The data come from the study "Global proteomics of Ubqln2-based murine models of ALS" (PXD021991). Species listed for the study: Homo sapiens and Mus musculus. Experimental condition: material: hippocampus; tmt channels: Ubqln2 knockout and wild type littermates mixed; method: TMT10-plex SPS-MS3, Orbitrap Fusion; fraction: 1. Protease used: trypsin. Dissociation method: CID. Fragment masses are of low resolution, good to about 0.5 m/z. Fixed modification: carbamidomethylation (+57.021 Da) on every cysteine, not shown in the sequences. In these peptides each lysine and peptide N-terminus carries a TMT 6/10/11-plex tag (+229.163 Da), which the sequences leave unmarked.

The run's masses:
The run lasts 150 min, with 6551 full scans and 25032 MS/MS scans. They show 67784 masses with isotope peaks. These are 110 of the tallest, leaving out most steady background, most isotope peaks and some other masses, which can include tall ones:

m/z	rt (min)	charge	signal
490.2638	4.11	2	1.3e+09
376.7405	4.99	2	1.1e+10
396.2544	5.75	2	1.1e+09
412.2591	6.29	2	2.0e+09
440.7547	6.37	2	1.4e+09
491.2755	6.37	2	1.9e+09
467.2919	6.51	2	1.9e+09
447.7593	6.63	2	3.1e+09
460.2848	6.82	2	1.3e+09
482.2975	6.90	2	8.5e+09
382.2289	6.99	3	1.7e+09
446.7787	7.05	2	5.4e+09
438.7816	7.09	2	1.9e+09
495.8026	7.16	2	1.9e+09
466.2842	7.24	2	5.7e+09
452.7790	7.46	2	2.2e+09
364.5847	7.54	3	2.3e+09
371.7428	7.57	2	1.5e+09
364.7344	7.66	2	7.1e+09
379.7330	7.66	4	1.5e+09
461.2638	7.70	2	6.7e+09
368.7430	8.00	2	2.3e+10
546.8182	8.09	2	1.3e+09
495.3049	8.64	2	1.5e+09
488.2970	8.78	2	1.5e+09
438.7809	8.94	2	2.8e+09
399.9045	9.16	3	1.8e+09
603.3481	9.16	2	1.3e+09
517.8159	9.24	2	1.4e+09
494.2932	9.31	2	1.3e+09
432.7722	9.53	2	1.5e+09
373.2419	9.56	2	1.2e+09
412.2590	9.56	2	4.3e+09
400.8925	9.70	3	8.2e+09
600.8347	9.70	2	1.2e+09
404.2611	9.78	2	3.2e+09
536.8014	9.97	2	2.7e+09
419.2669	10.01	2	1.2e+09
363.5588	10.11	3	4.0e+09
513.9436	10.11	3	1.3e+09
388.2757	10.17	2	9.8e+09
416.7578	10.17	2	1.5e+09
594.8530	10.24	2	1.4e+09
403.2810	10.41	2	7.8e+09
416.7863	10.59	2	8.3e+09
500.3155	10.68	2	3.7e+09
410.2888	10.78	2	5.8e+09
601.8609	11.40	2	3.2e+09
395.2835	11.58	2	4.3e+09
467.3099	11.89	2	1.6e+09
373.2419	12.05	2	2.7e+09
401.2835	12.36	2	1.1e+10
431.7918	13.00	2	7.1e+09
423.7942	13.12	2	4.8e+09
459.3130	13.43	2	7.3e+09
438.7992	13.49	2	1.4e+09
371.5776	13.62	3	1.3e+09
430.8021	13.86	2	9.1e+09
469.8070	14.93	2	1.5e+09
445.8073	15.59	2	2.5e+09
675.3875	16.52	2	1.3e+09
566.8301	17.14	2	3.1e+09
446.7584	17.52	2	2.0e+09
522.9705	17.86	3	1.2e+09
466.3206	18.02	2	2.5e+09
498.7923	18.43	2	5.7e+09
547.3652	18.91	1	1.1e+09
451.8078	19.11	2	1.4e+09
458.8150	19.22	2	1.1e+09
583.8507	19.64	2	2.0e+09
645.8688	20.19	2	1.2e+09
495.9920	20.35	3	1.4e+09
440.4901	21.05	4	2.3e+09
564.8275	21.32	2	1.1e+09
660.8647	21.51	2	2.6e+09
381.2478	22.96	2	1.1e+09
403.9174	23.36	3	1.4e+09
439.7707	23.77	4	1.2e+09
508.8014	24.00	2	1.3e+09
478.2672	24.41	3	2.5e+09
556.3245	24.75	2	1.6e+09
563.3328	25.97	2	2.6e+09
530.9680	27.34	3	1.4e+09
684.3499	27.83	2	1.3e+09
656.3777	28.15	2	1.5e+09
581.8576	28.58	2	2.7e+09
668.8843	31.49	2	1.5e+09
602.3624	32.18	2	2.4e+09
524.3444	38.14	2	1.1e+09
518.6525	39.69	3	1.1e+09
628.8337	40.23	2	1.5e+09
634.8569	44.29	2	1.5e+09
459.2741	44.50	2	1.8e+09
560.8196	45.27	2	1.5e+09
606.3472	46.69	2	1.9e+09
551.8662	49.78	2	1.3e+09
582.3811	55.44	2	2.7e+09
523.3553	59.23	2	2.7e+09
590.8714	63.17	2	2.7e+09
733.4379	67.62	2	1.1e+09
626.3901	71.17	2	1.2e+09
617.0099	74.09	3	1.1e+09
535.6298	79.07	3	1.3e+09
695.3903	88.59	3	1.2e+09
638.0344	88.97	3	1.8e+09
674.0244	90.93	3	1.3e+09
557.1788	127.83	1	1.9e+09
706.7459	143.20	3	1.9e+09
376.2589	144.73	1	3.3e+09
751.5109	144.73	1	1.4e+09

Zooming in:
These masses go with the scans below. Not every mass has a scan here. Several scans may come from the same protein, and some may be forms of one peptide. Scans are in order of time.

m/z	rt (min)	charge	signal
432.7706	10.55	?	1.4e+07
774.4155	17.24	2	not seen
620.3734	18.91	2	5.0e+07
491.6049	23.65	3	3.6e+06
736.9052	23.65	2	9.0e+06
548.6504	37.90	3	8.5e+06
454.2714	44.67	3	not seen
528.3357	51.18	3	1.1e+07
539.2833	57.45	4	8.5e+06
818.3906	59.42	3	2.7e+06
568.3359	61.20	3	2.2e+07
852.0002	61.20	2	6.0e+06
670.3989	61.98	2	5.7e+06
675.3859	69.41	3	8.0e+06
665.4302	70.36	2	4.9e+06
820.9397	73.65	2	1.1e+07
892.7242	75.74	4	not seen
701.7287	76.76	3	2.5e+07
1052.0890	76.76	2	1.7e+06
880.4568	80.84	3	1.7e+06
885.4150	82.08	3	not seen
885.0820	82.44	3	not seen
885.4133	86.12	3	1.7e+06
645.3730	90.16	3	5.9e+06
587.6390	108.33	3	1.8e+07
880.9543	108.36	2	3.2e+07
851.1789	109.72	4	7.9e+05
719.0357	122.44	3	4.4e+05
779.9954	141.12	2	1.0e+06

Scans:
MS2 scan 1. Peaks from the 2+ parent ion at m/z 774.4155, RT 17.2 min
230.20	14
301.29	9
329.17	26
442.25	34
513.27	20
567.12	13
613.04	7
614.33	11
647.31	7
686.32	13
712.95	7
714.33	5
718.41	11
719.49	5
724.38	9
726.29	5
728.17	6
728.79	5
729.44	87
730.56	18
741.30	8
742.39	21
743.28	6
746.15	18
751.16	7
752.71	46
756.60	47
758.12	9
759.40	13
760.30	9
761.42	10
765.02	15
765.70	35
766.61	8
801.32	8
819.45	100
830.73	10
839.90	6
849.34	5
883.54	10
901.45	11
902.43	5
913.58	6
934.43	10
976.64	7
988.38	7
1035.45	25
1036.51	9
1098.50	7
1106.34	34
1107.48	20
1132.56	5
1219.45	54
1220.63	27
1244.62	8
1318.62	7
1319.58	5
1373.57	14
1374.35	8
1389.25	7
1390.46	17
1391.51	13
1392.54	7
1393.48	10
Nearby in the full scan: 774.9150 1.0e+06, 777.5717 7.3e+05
Labelled peaks: 301.29 is a1, 329.17 is b1, 442.25 is b2, 513.27 is b3, 614.33 is b4, 647.31 is y5, 718.41 is y6, 719.49 is y6 13C, 729.44 is b5, 730.56 is b5 13C, 765.70 is precursor-H2O²⁺, 801.32 is y7-H2O, 819.45 is y7, 883.54 is b7-H2O, 901.45 is b7, 902.43 is b7 13C, 934.43 is y8, 988.38 is b8, 1035.45 is y9, 1036.51 is y9 13C, 1098.50 is b9-H2O, 1106.34 is y10, 1107.48 is y10 13C, 1219.45 is y11, 1220.63 is y11 13C, 1244.62 is b10, 1373.57 is b11
First choice: VLATDTASQQER
How sure: firm, 99%
Protein: Paralemmin-1 (Palm, Q9Z0P4)

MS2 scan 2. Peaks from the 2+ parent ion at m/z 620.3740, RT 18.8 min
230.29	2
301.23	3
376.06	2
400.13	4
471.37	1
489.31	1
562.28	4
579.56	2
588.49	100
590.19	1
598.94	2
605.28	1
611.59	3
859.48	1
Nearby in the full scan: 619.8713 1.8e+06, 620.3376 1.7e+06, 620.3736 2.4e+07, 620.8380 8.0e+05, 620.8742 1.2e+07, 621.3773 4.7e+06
Labelled peaks: 376.06 is y1, 489.31 is y2, 588.49 is y3, 611.59 is precursor-H2O²⁺
First choice: SM[+15.9949]STVLK
How sure: speculative, 35%
Could also be: SM[+15.9949]STVIK, speculative, 35%
I/L variants: identical fragment masses.
Protein: Plasma membrane calcium-transporting ATPase 2 (Atp2b2, Q9R0K7) (or a close relative), if the peptide is right

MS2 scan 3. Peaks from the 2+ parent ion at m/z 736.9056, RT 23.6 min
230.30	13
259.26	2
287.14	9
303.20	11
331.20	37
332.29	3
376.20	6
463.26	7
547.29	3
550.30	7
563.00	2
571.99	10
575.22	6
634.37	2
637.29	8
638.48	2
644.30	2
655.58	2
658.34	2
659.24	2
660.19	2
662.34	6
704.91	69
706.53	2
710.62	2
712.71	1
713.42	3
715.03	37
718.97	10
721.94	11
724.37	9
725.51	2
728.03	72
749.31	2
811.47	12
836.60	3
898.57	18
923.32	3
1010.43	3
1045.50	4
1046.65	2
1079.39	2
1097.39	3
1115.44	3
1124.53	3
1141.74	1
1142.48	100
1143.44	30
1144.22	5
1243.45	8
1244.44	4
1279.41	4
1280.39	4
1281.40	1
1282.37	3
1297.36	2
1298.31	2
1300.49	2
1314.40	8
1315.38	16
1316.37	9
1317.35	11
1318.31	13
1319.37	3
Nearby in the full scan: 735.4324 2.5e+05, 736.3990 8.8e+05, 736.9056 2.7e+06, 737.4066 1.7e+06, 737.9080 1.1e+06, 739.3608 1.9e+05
Labelled peaks: 303.20 is a1, 331.20 is b1, 376.20 is y1, 463.26 is y2, 547.29 is a3, 550.30 is y3, 571.99 is y9²⁺, 575.22 is b3, 637.29 is y4, 638.48 is y4 13C, 644.30 is b4-H2O, 662.34 is b4, 724.37 is y5, 725.51 is y5 13C, 728.03 is precursor-H2O²⁺, 749.31 is b5, 811.47 is y6, 898.57 is y7, 923.32 is b7, 1010.43 is b8, 1045.50 is y8, 1046.65 is y8 13C, 1097.39 is b9, 1124.53 is y9-H2O, 1142.48 is y9, 1143.44 is y9 13C
First choice: TPFSSSSSSK
How sure: firm, 99%
Protein: Adenomatous polyposis coli protein (Apc, Q61315)

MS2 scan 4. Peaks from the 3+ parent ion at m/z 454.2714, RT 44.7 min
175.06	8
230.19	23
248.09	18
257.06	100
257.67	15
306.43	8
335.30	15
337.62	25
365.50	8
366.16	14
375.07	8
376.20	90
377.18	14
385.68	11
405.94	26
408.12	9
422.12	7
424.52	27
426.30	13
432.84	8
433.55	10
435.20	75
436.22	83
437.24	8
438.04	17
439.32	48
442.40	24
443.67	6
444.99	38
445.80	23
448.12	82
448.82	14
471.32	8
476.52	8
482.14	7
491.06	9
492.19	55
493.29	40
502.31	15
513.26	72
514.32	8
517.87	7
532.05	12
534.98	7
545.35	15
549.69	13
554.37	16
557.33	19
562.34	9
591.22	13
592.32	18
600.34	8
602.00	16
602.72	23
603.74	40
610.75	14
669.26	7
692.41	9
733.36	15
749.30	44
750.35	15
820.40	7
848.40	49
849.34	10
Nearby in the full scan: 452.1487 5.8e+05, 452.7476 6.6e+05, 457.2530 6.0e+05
Labelled peaks: 257.06 is y2²⁺, 335.30 is y4²⁺, 337.62 is b4-H2O²⁺, 366.16 is b5-H2O²⁺, 375.07 is b5²⁺, 376.20 is y1, 385.68 is y5²⁺, 435.20 is y6²⁺, 448.12 is precursor-H2O³⁺, 492.19 is b2, 513.26 is y2, 514.32 is y2 13C, 591.22 is b3, 669.26 is y4, 692.41 is b4, 749.30 is b5, 750.35 is b5 13C, 848.40 is b6, 849.34 is b6 13C
First choice: FDVTGVHK
How sure: firm, 99%
Protein: MKIAA0297 protein (Tecpr2, Q6ZQE1)

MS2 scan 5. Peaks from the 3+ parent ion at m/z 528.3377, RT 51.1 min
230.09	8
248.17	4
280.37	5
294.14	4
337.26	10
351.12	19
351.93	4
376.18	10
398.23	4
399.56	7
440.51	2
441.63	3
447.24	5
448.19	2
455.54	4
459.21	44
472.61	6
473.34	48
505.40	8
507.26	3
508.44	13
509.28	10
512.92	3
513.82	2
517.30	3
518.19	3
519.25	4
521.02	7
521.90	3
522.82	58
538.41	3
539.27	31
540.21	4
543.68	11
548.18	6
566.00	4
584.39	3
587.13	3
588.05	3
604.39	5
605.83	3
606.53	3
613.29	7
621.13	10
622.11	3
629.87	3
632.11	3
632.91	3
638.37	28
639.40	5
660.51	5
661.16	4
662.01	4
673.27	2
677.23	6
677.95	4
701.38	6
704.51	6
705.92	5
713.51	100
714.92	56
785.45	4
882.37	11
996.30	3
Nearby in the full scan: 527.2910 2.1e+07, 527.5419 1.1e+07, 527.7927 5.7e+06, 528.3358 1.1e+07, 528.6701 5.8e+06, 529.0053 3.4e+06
Labelled peaks: 351.12 is b2²⁺, 376.18 is y1, 473.34 is b4²⁺, 522.82 is b5²⁺, 539.27 is y2, 540.21 is y2 13C, 604.39 is b6²⁺, 638.37 is y3, 639.40 is y3 13C, 701.38 is b2, 785.45 is y4, 882.37 is y5
First choice: KNPFVYK
How sure: firm, 99%
Protein: Guanylate cyclase soluble subunit beta-1 (Gucy1b1, O54865)

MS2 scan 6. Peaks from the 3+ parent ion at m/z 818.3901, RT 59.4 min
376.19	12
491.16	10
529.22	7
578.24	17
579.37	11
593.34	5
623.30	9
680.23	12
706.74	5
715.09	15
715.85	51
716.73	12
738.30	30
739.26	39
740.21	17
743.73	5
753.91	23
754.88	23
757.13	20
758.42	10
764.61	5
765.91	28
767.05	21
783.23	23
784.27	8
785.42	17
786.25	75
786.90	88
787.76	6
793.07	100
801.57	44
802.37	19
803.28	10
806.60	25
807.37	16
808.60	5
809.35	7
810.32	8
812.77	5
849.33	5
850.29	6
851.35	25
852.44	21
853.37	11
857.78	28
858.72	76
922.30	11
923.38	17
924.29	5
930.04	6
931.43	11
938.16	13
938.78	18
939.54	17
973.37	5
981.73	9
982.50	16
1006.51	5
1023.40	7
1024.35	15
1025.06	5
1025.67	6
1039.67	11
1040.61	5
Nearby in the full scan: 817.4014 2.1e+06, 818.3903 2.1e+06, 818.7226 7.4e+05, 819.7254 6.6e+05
Labelled peaks: no assignments
First choice: unidentified

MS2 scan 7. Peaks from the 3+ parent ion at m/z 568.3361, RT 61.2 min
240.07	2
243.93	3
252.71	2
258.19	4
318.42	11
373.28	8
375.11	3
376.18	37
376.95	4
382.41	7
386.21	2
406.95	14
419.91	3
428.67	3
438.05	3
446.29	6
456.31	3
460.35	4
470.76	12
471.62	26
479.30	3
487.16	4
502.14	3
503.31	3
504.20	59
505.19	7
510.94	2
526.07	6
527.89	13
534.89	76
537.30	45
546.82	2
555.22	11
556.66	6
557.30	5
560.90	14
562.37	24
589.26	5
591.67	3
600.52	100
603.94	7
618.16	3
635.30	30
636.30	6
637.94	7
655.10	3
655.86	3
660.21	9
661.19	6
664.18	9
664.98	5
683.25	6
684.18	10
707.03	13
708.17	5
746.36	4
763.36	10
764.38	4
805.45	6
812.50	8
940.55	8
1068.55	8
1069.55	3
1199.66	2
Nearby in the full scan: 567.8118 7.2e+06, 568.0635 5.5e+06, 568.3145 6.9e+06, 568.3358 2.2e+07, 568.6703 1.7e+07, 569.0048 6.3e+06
Labelled peaks: 252.71 is y2²⁺, 318.42 is y3²⁺, 376.18 is y1, 406.95 is b5²⁺, 446.29 is y5²⁺, 456.31 is b2, 470.76 is b6²⁺, 504.20 is y2, 505.19 is y2 13C, 510.94 is y6²⁺, 534.89 is b7²⁺, 537.30 is b3-H2O, 555.22 is b3, 562.37 is precursor-H2O³⁺, 600.52 is b8²⁺, 635.30 is y3, 636.30 is y3 13C, 664.18 is b9²⁺, 746.36 is y4-NH3, 763.36 is y4, 764.38 is y4 13C, 812.50 is b5, 940.55 is b6, 1068.55 is b7, 1069.55 is b7 13C, 1199.66 is b8
First choice: LLVQEQQMQK
How sure: firm, 99%
Protein: RAS protein activator like 2 (Rasal2, E9PW37)

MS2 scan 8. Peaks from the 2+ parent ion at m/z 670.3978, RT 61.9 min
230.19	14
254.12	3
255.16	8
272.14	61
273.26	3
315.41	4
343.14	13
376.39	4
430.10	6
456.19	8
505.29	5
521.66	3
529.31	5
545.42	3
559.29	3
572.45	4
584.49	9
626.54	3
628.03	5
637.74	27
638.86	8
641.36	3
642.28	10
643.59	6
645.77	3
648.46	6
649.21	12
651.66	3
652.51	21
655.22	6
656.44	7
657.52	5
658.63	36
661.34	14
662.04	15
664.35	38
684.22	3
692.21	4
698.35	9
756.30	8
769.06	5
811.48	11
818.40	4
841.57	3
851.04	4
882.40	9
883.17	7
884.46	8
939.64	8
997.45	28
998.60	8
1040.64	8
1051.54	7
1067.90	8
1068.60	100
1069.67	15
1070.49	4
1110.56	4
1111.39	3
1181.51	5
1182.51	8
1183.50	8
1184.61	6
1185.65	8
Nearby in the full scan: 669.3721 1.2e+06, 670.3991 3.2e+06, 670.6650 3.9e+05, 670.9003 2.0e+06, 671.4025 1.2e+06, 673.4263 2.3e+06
Labelled peaks: 254.12 is y2-H2O, 255.16 is y2-NH3, 272.14 is y2, 343.14 is b1, 456.19 is b2, 529.31 is y5, 584.49 is b3, 642.28 is y6, 661.34 is precursor-H2O²⁺, 698.35 is b4, 756.30 is y7, 811.48 is b5, 882.40 is b6, 884.46 is y8, 939.64 is b7, 997.45 is y9, 998.60 is y9 13C, 1040.64 is a8, 1051.54 is b8-NH3, 1068.60 is b8, 1069.67 is b8 13C
First choice: ILQNLAGEPR
How sure: firm, 99%
Protein: Protein unc-80 homolog (Unc80, Q8BLN6)

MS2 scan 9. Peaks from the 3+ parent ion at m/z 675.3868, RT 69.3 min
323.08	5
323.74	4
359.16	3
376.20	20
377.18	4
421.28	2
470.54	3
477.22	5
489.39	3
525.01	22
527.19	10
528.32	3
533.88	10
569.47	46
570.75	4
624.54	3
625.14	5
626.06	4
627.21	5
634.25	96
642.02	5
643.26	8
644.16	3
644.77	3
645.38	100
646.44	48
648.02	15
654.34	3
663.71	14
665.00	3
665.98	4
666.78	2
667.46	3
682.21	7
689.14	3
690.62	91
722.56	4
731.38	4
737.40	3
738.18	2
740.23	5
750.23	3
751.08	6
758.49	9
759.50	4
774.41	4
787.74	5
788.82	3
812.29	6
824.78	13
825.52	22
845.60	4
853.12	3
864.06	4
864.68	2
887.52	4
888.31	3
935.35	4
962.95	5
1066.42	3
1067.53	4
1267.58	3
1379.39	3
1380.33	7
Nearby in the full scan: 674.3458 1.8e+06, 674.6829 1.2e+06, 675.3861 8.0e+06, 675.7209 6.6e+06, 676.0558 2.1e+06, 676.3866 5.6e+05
Labelled peaks: 376.20 is y1, 377.18 is y1 13C, 477.22 is y2, 525.01 is b9-H2O²⁺, 527.19 is b3, 528.32 is b3 13C, 533.88 is b9²⁺, 569.47 is b10²⁺, 634.25 is b11²⁺, 645.38 is y4, 646.44 is y4 13C, 690.62 is b12²⁺, 737.40 is b5, 758.49 is y5, 759.50 is y5 13C, 774.41 is b14²⁺, 824.78 is b15²⁺ or y15-H2O²⁺, 887.52 is y6, 1066.42 is b9
First choice: EPAPLNGSAAELPATK
How sure: firm, 99%
Protein: Paralemmin-1 (Palm, Q9Z0P4)

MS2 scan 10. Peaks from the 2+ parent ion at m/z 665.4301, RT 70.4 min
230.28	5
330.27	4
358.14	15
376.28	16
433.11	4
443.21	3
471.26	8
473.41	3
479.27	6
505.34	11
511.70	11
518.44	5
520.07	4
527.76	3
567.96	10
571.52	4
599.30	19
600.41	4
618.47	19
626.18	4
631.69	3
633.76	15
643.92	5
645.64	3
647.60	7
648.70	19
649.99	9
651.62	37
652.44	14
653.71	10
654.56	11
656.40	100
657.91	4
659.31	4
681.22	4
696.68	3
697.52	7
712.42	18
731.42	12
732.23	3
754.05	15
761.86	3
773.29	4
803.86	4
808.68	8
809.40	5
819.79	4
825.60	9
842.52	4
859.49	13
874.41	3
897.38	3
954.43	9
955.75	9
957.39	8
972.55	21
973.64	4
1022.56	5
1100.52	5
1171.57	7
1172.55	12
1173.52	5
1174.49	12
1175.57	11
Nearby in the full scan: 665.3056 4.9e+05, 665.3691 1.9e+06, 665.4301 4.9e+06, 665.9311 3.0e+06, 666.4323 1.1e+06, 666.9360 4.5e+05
Labelled peaks: 330.27 is a1, 358.14 is b1, 376.28 is y1, 443.21 is a2, 471.26 is b2, 505.34 is y2, 599.30 is b3, 618.47 is y3, 656.40 is precursor-H2O²⁺, 712.42 is b4, 731.42 is y4, 732.23 is y4 13C, 825.60 is b5, 842.52 is y5-NH3, 859.49 is y5, 972.55 is y6, 973.64 is y6 13C
First choice: QLQILEK
How sure: firm, 98%
Protein: Regulator of microtubule dynamics protein 2 (Rmdn2, Q8BSE0)

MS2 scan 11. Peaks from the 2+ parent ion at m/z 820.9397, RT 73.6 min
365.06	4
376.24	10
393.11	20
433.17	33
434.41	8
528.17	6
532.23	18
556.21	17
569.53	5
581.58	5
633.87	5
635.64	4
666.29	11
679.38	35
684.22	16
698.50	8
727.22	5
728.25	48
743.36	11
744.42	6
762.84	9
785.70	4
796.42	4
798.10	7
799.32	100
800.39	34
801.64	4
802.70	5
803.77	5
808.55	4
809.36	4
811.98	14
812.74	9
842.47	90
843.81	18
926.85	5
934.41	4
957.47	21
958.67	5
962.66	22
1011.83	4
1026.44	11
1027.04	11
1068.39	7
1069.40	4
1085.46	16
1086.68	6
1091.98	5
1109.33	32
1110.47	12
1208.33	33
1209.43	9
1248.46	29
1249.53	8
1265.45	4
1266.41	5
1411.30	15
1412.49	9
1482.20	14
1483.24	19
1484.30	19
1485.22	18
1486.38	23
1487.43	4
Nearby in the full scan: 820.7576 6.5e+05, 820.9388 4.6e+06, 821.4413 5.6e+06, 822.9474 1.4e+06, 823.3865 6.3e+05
Labelled peaks: 365.06 is a1, 376.24 is y1, 393.11 is b1, 433.17 is y2, 528.17 is a2, 532.23 is y3, 556.21 is b2, 666.29 is b3-H2O, 679.38 is y4, 684.22 is b3, 799.32 is b4, 800.39 is b4 13C, 811.98 is precursor-H2O²⁺, 842.47 is y5, 934.41 is a5, 957.47 is y6, 1068.39 is y7-NH3, 1069.40 is y7-NH3 13C, 1085.46 is y7, 1109.33 is b6, 1110.47 is b6 13C, 1208.33 is b7, 1209.43 is b7 13C, 1248.46 is y8 or b8-NH3, 1265.45 is b8
First choice: YYQDYFVGK
How sure: firm, 99%
Protein: Signal-induced proliferation-associated 1-like protein 3 (Sipa1l3, G3X9J0)

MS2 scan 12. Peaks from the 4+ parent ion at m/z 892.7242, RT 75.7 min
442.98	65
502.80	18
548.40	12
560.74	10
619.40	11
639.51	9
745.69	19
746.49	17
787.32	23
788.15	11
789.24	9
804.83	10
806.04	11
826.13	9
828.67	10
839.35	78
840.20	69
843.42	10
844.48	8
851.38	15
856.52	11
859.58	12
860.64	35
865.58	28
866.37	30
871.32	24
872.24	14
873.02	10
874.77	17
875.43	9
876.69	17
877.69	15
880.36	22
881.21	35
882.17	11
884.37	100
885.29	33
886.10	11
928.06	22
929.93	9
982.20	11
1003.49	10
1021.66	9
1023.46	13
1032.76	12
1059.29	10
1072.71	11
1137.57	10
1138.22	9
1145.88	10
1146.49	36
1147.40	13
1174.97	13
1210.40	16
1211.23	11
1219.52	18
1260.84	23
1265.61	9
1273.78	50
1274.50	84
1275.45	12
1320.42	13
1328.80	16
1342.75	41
Labelled peaks: 442.98 is y7²⁺, 548.40 is y3, 560.74 is b7²⁺, 619.40 is y4, 787.32 is y6, 788.15 is y6 13C, 884.37 is y7, 885.29 is y7 13C, 1003.49 is y8-H2O, 1021.66 is y8, 1146.49 is b19²⁺, 1174.97 is y22²⁺ or b20²⁺, 1219.52 is b8, 1274.50 is b22²⁺, 1342.75 is b23²⁺
First choice: YEALREEVSPSPLSSSTVEGAQHPPAAATK
How sure: firm, 99%
Protein: Synergin gamma (Synrg, Q5SV85)

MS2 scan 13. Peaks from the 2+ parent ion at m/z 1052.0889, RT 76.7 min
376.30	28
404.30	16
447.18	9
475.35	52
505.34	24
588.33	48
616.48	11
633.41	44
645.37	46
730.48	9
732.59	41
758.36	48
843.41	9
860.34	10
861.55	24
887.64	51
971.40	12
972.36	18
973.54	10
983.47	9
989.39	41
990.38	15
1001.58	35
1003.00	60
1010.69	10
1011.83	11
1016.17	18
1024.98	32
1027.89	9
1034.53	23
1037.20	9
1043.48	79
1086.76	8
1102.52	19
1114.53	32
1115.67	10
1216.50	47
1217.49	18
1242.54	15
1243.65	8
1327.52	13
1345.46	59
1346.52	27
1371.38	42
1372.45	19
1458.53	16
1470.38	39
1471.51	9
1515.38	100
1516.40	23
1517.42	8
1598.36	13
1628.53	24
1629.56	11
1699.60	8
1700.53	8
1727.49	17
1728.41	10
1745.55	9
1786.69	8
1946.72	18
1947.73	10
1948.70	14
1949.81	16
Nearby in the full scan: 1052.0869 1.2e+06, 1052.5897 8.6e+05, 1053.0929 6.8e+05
Labelled peaks: 376.30 is y1 or a2, 404.30 is b2, 447.18 is a3, 475.35 is b3, 505.34 is y2, 588.33 is b4, 633.41 is y3, 645.37 is b5, 730.48 is a6, 732.59 is y4, 758.36 is b6, 843.41 is y5-H2O, 861.55 is y5, 887.64 is b7, 971.40 is y6-H2O, 972.36 is y6-NH3, 973.54 is y6-NH3 13C, 983.47 is b8-H2O, 989.39 is y6, 990.38 is y6 13C, 1001.58 is b8, 1043.48 is precursor-H2O²⁺, 1102.52 is y7, 1114.53 is b9, 1115.67 is b9 13C, 1216.50 is y8, 1217.49 is y8 13C, 1242.54 is b10, 1243.65 is b10 13C, 1345.46 is y9, 1346.52 is y9 13C, 1458.53 is y10, 1786.69 is y14
First choice: SSAIGIENIQEVQEK
How sure: firm, 99%
Protein: Rap1 GTPase-activating protein 1 (Rap1gap, A2ALS5)

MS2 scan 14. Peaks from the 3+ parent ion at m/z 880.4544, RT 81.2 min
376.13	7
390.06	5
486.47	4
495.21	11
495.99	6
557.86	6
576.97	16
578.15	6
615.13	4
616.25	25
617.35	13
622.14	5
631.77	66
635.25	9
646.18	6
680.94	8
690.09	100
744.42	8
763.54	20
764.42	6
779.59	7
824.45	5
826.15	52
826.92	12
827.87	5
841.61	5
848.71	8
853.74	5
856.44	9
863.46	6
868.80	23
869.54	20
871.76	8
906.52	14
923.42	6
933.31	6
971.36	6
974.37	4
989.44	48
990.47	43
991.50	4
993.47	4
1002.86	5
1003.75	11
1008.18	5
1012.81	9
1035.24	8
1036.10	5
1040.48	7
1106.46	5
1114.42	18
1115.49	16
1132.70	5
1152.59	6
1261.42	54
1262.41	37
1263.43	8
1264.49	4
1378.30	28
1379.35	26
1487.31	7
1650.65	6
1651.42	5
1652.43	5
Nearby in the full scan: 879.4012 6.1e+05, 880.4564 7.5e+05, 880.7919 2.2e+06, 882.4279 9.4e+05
Labelled peaks: 376.13 is y1, 495.21 is y7²⁺, 576.97 is y8²⁺, 616.25 is b4, 617.35 is b4 13C, 631.77 is b10²⁺, 635.25 is y4, 690.09 is y10²⁺, 744.42 is b12²⁺, 763.54 is y11²⁺, 826.15 is b13²⁺, 971.36 is y7-H2O, 989.44 is y7, 1002.86 is b16²⁺, 1003.75 is y16-NH3²⁺ or y16-H2O²⁺, 1012.81 is y16²⁺, 1114.42 is b9, 1115.49 is b9 13C, 1152.59 is y8, 1261.42 is b10, 1262.41 is b10 13C, 1650.65 is b13
First choice: TVSVPSEGQFPEYPQEGTTK
How sure: good, 90%
Protein: RAS protein activator like 2 (Rasal2, E9PW37)

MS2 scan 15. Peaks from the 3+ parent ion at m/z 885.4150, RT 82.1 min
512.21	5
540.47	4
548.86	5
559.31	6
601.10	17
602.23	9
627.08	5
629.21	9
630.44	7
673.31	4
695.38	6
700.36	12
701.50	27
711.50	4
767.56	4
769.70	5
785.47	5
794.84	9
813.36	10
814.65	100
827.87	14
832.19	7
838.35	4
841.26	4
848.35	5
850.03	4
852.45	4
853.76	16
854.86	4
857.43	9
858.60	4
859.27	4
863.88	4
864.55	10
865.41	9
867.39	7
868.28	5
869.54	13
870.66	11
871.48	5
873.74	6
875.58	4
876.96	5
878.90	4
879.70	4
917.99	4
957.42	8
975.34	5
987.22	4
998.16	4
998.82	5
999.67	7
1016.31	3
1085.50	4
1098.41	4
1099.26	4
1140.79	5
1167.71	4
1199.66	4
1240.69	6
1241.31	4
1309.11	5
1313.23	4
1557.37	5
Labelled peaks: 512.21 is y4, 785.47 is y13²⁺, 850.03 is y14²⁺, 852.45 is y7-NH3, 869.54 is y7, 1085.50 is b7, 1140.79 is b17²⁺, 1240.69 is b19²⁺
First choice: EEIPEEELN[+0.9840]EDVEEIDHAER
How sure: tentative, 50%
Could also be: EEIPEEELNEDVEEIDHAER selected as M+1, speculative, 30%
The 1 Da shift has two readings: isotope or deamidation.
Protein: Plasma membrane calcium-transporting ATPase 2 (Atp2b2, Q9R0K7), if the peptide is right

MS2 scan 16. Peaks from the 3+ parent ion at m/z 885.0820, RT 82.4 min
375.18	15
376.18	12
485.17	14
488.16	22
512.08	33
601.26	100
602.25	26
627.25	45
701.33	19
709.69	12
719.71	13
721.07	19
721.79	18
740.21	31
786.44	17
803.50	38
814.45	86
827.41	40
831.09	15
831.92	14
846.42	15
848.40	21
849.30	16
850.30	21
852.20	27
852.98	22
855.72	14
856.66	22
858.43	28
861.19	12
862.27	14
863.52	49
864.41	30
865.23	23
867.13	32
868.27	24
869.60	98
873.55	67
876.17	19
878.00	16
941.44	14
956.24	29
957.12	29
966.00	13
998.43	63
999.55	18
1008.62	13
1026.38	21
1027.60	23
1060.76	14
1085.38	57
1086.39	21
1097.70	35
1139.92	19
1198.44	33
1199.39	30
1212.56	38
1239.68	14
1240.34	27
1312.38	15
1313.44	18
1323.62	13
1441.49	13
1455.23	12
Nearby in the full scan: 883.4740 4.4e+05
Labelled peaks: 375.18 is y3, 488.16 is b2, 512.08 is y4, 601.26 is b3, 602.25 is b3 13C, 627.25 is y5, 721.79 is b10²⁺, 740.21 is y6, 827.41 is b5, 869.60 is y7, 956.24 is b6, 998.43 is y8, 999.55 is y8 13C, 1085.38 is b7, 1086.39 is b7 13C, 1097.70 is y9, 1139.92 is b17²⁺, 1198.44 is b8, 1199.39 is b8 13C, 1212.56 is y10, 1240.34 is b19²⁺, 1441.49 is b10
First choice: EEIPEEELNEDVEEIDHAER
How sure: firm, 99%
Protein: Plasma membrane calcium-transporting ATPase 2 (Atp2b2, Q9R0K7)

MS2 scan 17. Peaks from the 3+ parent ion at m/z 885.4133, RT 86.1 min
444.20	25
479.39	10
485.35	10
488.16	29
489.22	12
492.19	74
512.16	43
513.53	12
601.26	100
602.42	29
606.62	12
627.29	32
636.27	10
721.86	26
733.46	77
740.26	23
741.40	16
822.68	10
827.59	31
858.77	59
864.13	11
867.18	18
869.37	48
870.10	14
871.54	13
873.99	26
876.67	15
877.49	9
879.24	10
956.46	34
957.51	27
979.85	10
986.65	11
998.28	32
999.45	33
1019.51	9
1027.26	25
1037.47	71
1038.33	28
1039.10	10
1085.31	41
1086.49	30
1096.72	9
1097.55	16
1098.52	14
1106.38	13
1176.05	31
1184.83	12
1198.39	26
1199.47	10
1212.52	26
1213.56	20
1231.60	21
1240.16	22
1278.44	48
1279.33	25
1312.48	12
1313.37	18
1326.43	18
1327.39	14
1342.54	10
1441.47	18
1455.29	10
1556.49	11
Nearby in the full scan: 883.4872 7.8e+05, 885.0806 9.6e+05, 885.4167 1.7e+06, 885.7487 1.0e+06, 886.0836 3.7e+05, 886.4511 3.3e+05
Labelled peaks: 488.16 is b2, 489.22 is b2 13C, 512.16 is y4, 601.26 is b3, 602.42 is b3 13C, 606.62 is y10²⁺, 627.29 is y5, 740.26 is y6, 869.37 is y7, 879.24 is precursor-H2O³⁺, 956.46 is b6, 998.28 is y8, 1027.26 is y17²⁺, 1085.31 is b7, 1086.49 is b7 13C, 1097.55 is y9, 1098.52 is y9 13C, 1198.39 is b8, 1199.47 is b8 13C, 1212.52 is y10, 1213.56 is y10 13C, 1240.16 is b19²⁺, 1312.48 is b9, 1441.47 is b10, 1556.49 is b11
First choice: EEIPEEELNEDVEEIDHAER selected as M+1
How sure: tentative, 50%
Could also be: EEIPEEELN[+0.9840]EDVEEIDHAER, speculative, 20%
The 1 Da shift has two readings: isotope or deamidation.
Protein: Plasma membrane calcium-transporting ATPase 2 (Atp2b2, Q9R0K7), if the peptide is right

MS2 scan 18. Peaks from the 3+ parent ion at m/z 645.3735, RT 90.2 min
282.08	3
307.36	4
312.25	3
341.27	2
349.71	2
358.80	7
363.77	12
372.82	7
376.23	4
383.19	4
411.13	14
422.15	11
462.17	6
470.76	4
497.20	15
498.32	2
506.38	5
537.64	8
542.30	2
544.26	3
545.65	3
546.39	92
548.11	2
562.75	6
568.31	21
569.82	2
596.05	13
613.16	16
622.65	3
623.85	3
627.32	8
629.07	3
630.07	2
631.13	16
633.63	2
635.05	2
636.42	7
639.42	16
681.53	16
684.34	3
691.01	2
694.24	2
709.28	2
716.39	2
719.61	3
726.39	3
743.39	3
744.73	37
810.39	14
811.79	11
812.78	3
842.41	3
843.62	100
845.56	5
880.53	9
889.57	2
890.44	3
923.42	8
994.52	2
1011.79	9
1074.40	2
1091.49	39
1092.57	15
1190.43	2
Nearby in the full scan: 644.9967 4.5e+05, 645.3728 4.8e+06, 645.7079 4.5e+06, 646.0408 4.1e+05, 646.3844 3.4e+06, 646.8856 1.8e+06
Labelled peaks: 312.25 is y2, 341.27 is y6²⁺, 383.19 is y3, 462.17 is y8²⁺, 497.20 is y4, 498.32 is y4 13C, 506.38 is b8²⁺, 537.64 is y10-H2O²⁺ or y10-NH3²⁺, 544.26 is b3, 546.39 is y10²⁺, 568.31 is y5, 596.05 is y11²⁺, 627.32 is b10²⁺, 631.13 is b4, 639.42 is precursor-H2O³⁺, 681.53 is y6, 719.61 is b12²⁺, 726.39 is b5-H2O, 744.73 is b5, 810.39 is y7, 811.79 is b14²⁺, 843.62 is b6, 880.53 is b15²⁺, 923.42 is y8, 994.52 is y9, 1011.79 is b8, 1091.49 is y10, 1092.57 is y10 13C
First choice: SVQSIVPALEIANAHR
How sure: firm, 99%
Protein: 60 kDa heat shock protein, mitochondrial (Hspd1, P63038)

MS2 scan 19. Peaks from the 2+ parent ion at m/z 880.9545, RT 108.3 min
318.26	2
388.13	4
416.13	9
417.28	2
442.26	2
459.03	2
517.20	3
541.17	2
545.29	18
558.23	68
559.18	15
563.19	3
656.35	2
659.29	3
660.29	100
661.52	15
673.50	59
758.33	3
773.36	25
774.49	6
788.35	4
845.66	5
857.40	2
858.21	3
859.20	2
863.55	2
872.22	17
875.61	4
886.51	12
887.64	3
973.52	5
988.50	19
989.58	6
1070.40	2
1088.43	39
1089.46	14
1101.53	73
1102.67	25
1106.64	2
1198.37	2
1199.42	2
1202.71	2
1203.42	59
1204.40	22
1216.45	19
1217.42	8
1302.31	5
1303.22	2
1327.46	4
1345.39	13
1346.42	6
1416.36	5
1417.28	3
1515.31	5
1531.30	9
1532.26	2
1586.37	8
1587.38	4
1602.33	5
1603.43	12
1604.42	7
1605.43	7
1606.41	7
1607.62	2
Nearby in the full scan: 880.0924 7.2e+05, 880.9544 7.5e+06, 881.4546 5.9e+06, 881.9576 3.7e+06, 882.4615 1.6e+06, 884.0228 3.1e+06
Labelled peaks: 388.13 is a1, 416.13 is b1, 417.28 is b1 13C, 442.26 is y4-NH3, 459.03 is y4, 517.20 is a2, 541.17 is y5-NH3, 545.29 is b2, 558.23 is y5, 559.18 is y5 13C, 656.35 is y6-NH3, 660.29 is b3, 673.50 is y6 or y12²⁺, 773.36 is b4, 774.49 is b4 13C, 788.35 is y7, 857.40 is y8-H2O, 872.22 is precursor-H2O²⁺, 886.51 is b5, 887.64 is b5 13C, 973.52 is b6, 988.50 is y9, 989.58 is y9 13C, 1070.40 is b7-H2O, 1088.43 is b7, 1089.46 is b7 13C, 1101.53 is y10, 1102.67 is y10 13C, 1199.42 is y11-NH3, 1203.42 is b8, 1204.40 is b8 13C, 1216.45 is y11, 1217.42 is y11 13C, 1327.46 is y12-H2O, 1345.39 is y12, 1346.42 is y12 13C
First choice: WEDILSDDVNVAR
How sure: firm, 99%
Protein: Cartilage acidic protein 1 (Crtac1, Q8R555)

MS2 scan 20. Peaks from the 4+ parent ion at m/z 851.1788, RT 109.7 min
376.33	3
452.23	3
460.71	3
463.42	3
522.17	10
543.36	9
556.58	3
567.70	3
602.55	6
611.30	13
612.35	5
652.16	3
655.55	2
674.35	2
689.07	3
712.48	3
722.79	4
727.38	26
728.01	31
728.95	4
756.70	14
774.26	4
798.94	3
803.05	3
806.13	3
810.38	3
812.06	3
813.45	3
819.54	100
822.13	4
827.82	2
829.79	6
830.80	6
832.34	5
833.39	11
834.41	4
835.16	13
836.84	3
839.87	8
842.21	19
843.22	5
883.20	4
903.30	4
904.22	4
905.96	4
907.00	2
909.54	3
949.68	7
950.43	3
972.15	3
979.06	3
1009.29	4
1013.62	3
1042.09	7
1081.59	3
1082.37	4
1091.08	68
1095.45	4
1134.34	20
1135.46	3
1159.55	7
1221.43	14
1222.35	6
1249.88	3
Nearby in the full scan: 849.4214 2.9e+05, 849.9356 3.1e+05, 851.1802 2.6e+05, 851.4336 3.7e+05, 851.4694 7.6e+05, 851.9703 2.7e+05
Labelled peaks: 376.33 is y1, 611.30 is b8²⁺, 727.38 is y15³⁺, 756.70 is y16³⁺, 833.39 is y18³⁺, 903.30 is b5, 905.96 is y11²⁺, 1013.62 is y13²⁺, 1042.09 is y14²⁺, 1091.08 is y15²⁺, 1134.34 is b7 or y16²⁺, 1221.43 is b8, 1222.35 is b8 13C
First choice: YYAEM[+15.9949]CASPGQSDTTFLEEELKK selected as M+1
How sure: firm, 98%
Protein: Glucose 1,6-bisphosphate synthase (Pgm2l1, Q8CAA7)

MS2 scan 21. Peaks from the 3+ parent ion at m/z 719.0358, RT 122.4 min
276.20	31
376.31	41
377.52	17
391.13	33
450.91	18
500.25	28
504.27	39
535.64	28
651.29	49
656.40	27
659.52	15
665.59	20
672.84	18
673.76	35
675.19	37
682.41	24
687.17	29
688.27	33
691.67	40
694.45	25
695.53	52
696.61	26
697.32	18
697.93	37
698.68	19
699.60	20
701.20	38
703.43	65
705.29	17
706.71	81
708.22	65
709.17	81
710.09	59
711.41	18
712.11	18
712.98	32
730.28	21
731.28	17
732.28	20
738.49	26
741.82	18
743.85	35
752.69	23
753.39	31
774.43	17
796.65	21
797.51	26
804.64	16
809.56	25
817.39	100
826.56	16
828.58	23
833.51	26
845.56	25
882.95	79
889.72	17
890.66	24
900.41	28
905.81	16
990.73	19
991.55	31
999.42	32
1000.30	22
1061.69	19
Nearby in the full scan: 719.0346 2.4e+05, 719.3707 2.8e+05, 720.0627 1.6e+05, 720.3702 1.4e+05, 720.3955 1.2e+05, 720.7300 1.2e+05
Labelled peaks: 276.20 is y2, 391.13 is y3, 500.25 is b9²⁺, 504.27 is y4, 651.29 is y5, 673.76 is b12²⁺, 709.17 is b13²⁺, 712.98 is precursor-H2O³⁺, 730.28 is b6, 743.85 is b14-H2O²⁺, 817.39 is b15-H2O²⁺, 826.56 is b15²⁺, 882.95 is b16²⁺, 900.41 is b8, 905.81 is y18²⁺
First choice: DGVSAAAVVAEM[+15.9949]ASFLDTR
How sure: firm, 99%
Protein: Glucose 1,6-bisphosphate synthase (Pgm2l1, Q8CAA7)

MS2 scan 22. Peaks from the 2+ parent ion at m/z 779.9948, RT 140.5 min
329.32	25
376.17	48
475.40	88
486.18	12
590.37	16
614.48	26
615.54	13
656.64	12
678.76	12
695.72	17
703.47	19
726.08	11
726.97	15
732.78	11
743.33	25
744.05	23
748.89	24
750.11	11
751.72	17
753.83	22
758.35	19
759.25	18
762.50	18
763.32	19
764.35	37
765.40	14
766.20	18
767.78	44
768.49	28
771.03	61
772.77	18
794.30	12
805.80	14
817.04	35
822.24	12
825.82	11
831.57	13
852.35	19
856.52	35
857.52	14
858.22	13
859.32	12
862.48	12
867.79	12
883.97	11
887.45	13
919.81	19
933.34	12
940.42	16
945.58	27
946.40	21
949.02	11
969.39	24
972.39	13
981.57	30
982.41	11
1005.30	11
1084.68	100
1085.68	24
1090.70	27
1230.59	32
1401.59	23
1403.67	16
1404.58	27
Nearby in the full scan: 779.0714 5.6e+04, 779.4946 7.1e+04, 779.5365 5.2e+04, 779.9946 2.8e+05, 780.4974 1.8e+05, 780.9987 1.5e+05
Labelled peaks: 329.32 is b1, 376.17 is y1, 475.40 is y2, 590.37 is y3, 614.48 is b4, 615.54 is b4 13C, 703.47 is y4, 743.33 is b5, 771.03 is precursor-H2O²⁺, 856.52 is b6, 857.52 is b6 13C, 945.58 is y6, 1084.68 is b8, 1085.68 is b8 13C, 1230.59 is y9
First choice: VTALELLDVK
How sure: firm, 99%
Protein: Protein unc-80 homolog (Unc80, Q8BLN6)

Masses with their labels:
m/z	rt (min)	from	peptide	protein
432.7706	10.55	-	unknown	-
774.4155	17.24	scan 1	VLATDTASQQER	Palm
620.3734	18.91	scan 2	SM[+15.9949]STVLK (only a guess)	Atp2b2 (or a close relative), if the peptide is right
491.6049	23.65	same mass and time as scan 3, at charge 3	TPFSSSSSSK	Apc
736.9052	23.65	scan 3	TPFSSSSSSK	Apc
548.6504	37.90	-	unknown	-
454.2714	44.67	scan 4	FDVTGVHK	Tecpr2
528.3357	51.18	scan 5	KNPFVYK	Gucy1b1
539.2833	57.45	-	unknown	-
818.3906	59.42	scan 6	unknown	-
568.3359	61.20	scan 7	LLVQEQQMQK	Rasal2
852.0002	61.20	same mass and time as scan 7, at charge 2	LLVQEQQMQK	Rasal2
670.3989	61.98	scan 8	ILQNLAGEPR	Unc80
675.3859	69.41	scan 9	EPAPLNGSAAELPATK	Palm
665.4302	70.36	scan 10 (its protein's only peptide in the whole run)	QLQILEK	Rmdn2 (rests on one peptide)
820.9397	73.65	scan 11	YYQDYFVGK	Sipa1l3
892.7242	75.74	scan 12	YEALREEVSPSPLSSSTVEGAQHPPAAATK	Synrg
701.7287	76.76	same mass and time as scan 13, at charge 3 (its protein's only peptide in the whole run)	SSAIGIENIQEVQEK	Rap1gap (rests on one peptide)
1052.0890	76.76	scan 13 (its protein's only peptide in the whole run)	SSAIGIENIQEVQEK	Rap1gap (rests on one peptide)
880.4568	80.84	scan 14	TVSVPSEGQFPEYPQEGTTK	Rasal2
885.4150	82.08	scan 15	EEIPEEELN[+0.9840]EDVEEIDHAER (uncertain)	Atp2b2, if the peptide is right
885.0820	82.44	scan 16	EEIPEEELNEDVEEIDHAER	Atp2b2
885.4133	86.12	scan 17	EEIPEEELNEDVEEIDHAER selected as M+1 (uncertain)	Atp2b2, if the peptide is right
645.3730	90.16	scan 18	SVQSIVPALEIANAHR	Hspd1
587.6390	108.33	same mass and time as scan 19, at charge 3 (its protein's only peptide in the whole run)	WEDILSDDVNVAR	Crtac1 (rests on one peptide)
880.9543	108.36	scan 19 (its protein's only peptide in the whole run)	WEDILSDDVNVAR	Crtac1 (rests on one peptide)
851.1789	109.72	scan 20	YYAEM[+15.9949]CASPGQSDTTFLEEELKK selected as M+1	Pgm2l1
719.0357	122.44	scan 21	DGVSAAAVVAEM[+15.9949]ASFLDTR	Pgm2l1
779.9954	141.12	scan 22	VTALELLDVK	Unc80

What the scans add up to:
- Scans 1 and 9: 2 peptides of Paralemmin-1 (Palm, Q9Z0P4). These scans cover residues 3-14 and 338-353 of its 383 residues.
- Scans 7 and 14: 2 peptides of RAS protein activator like 2 (Rasal2, E9PW37). These scans cover residues 131-150 and 1161-1170 of its 1286 residues.
- Scans 8 and 22: 2 peptides of Protein unc-80 homolog (Unc80, Q8BLN6). These scans cover residues 2581-2600 of its 3326 residues.
- Scans 20 and 21: 2 peptides of Glucose 1,6-bisphosphate synthase (Pgm2l1, Q8CAA7). These scans cover residues 448-466 and 577-599 of its 621 residues.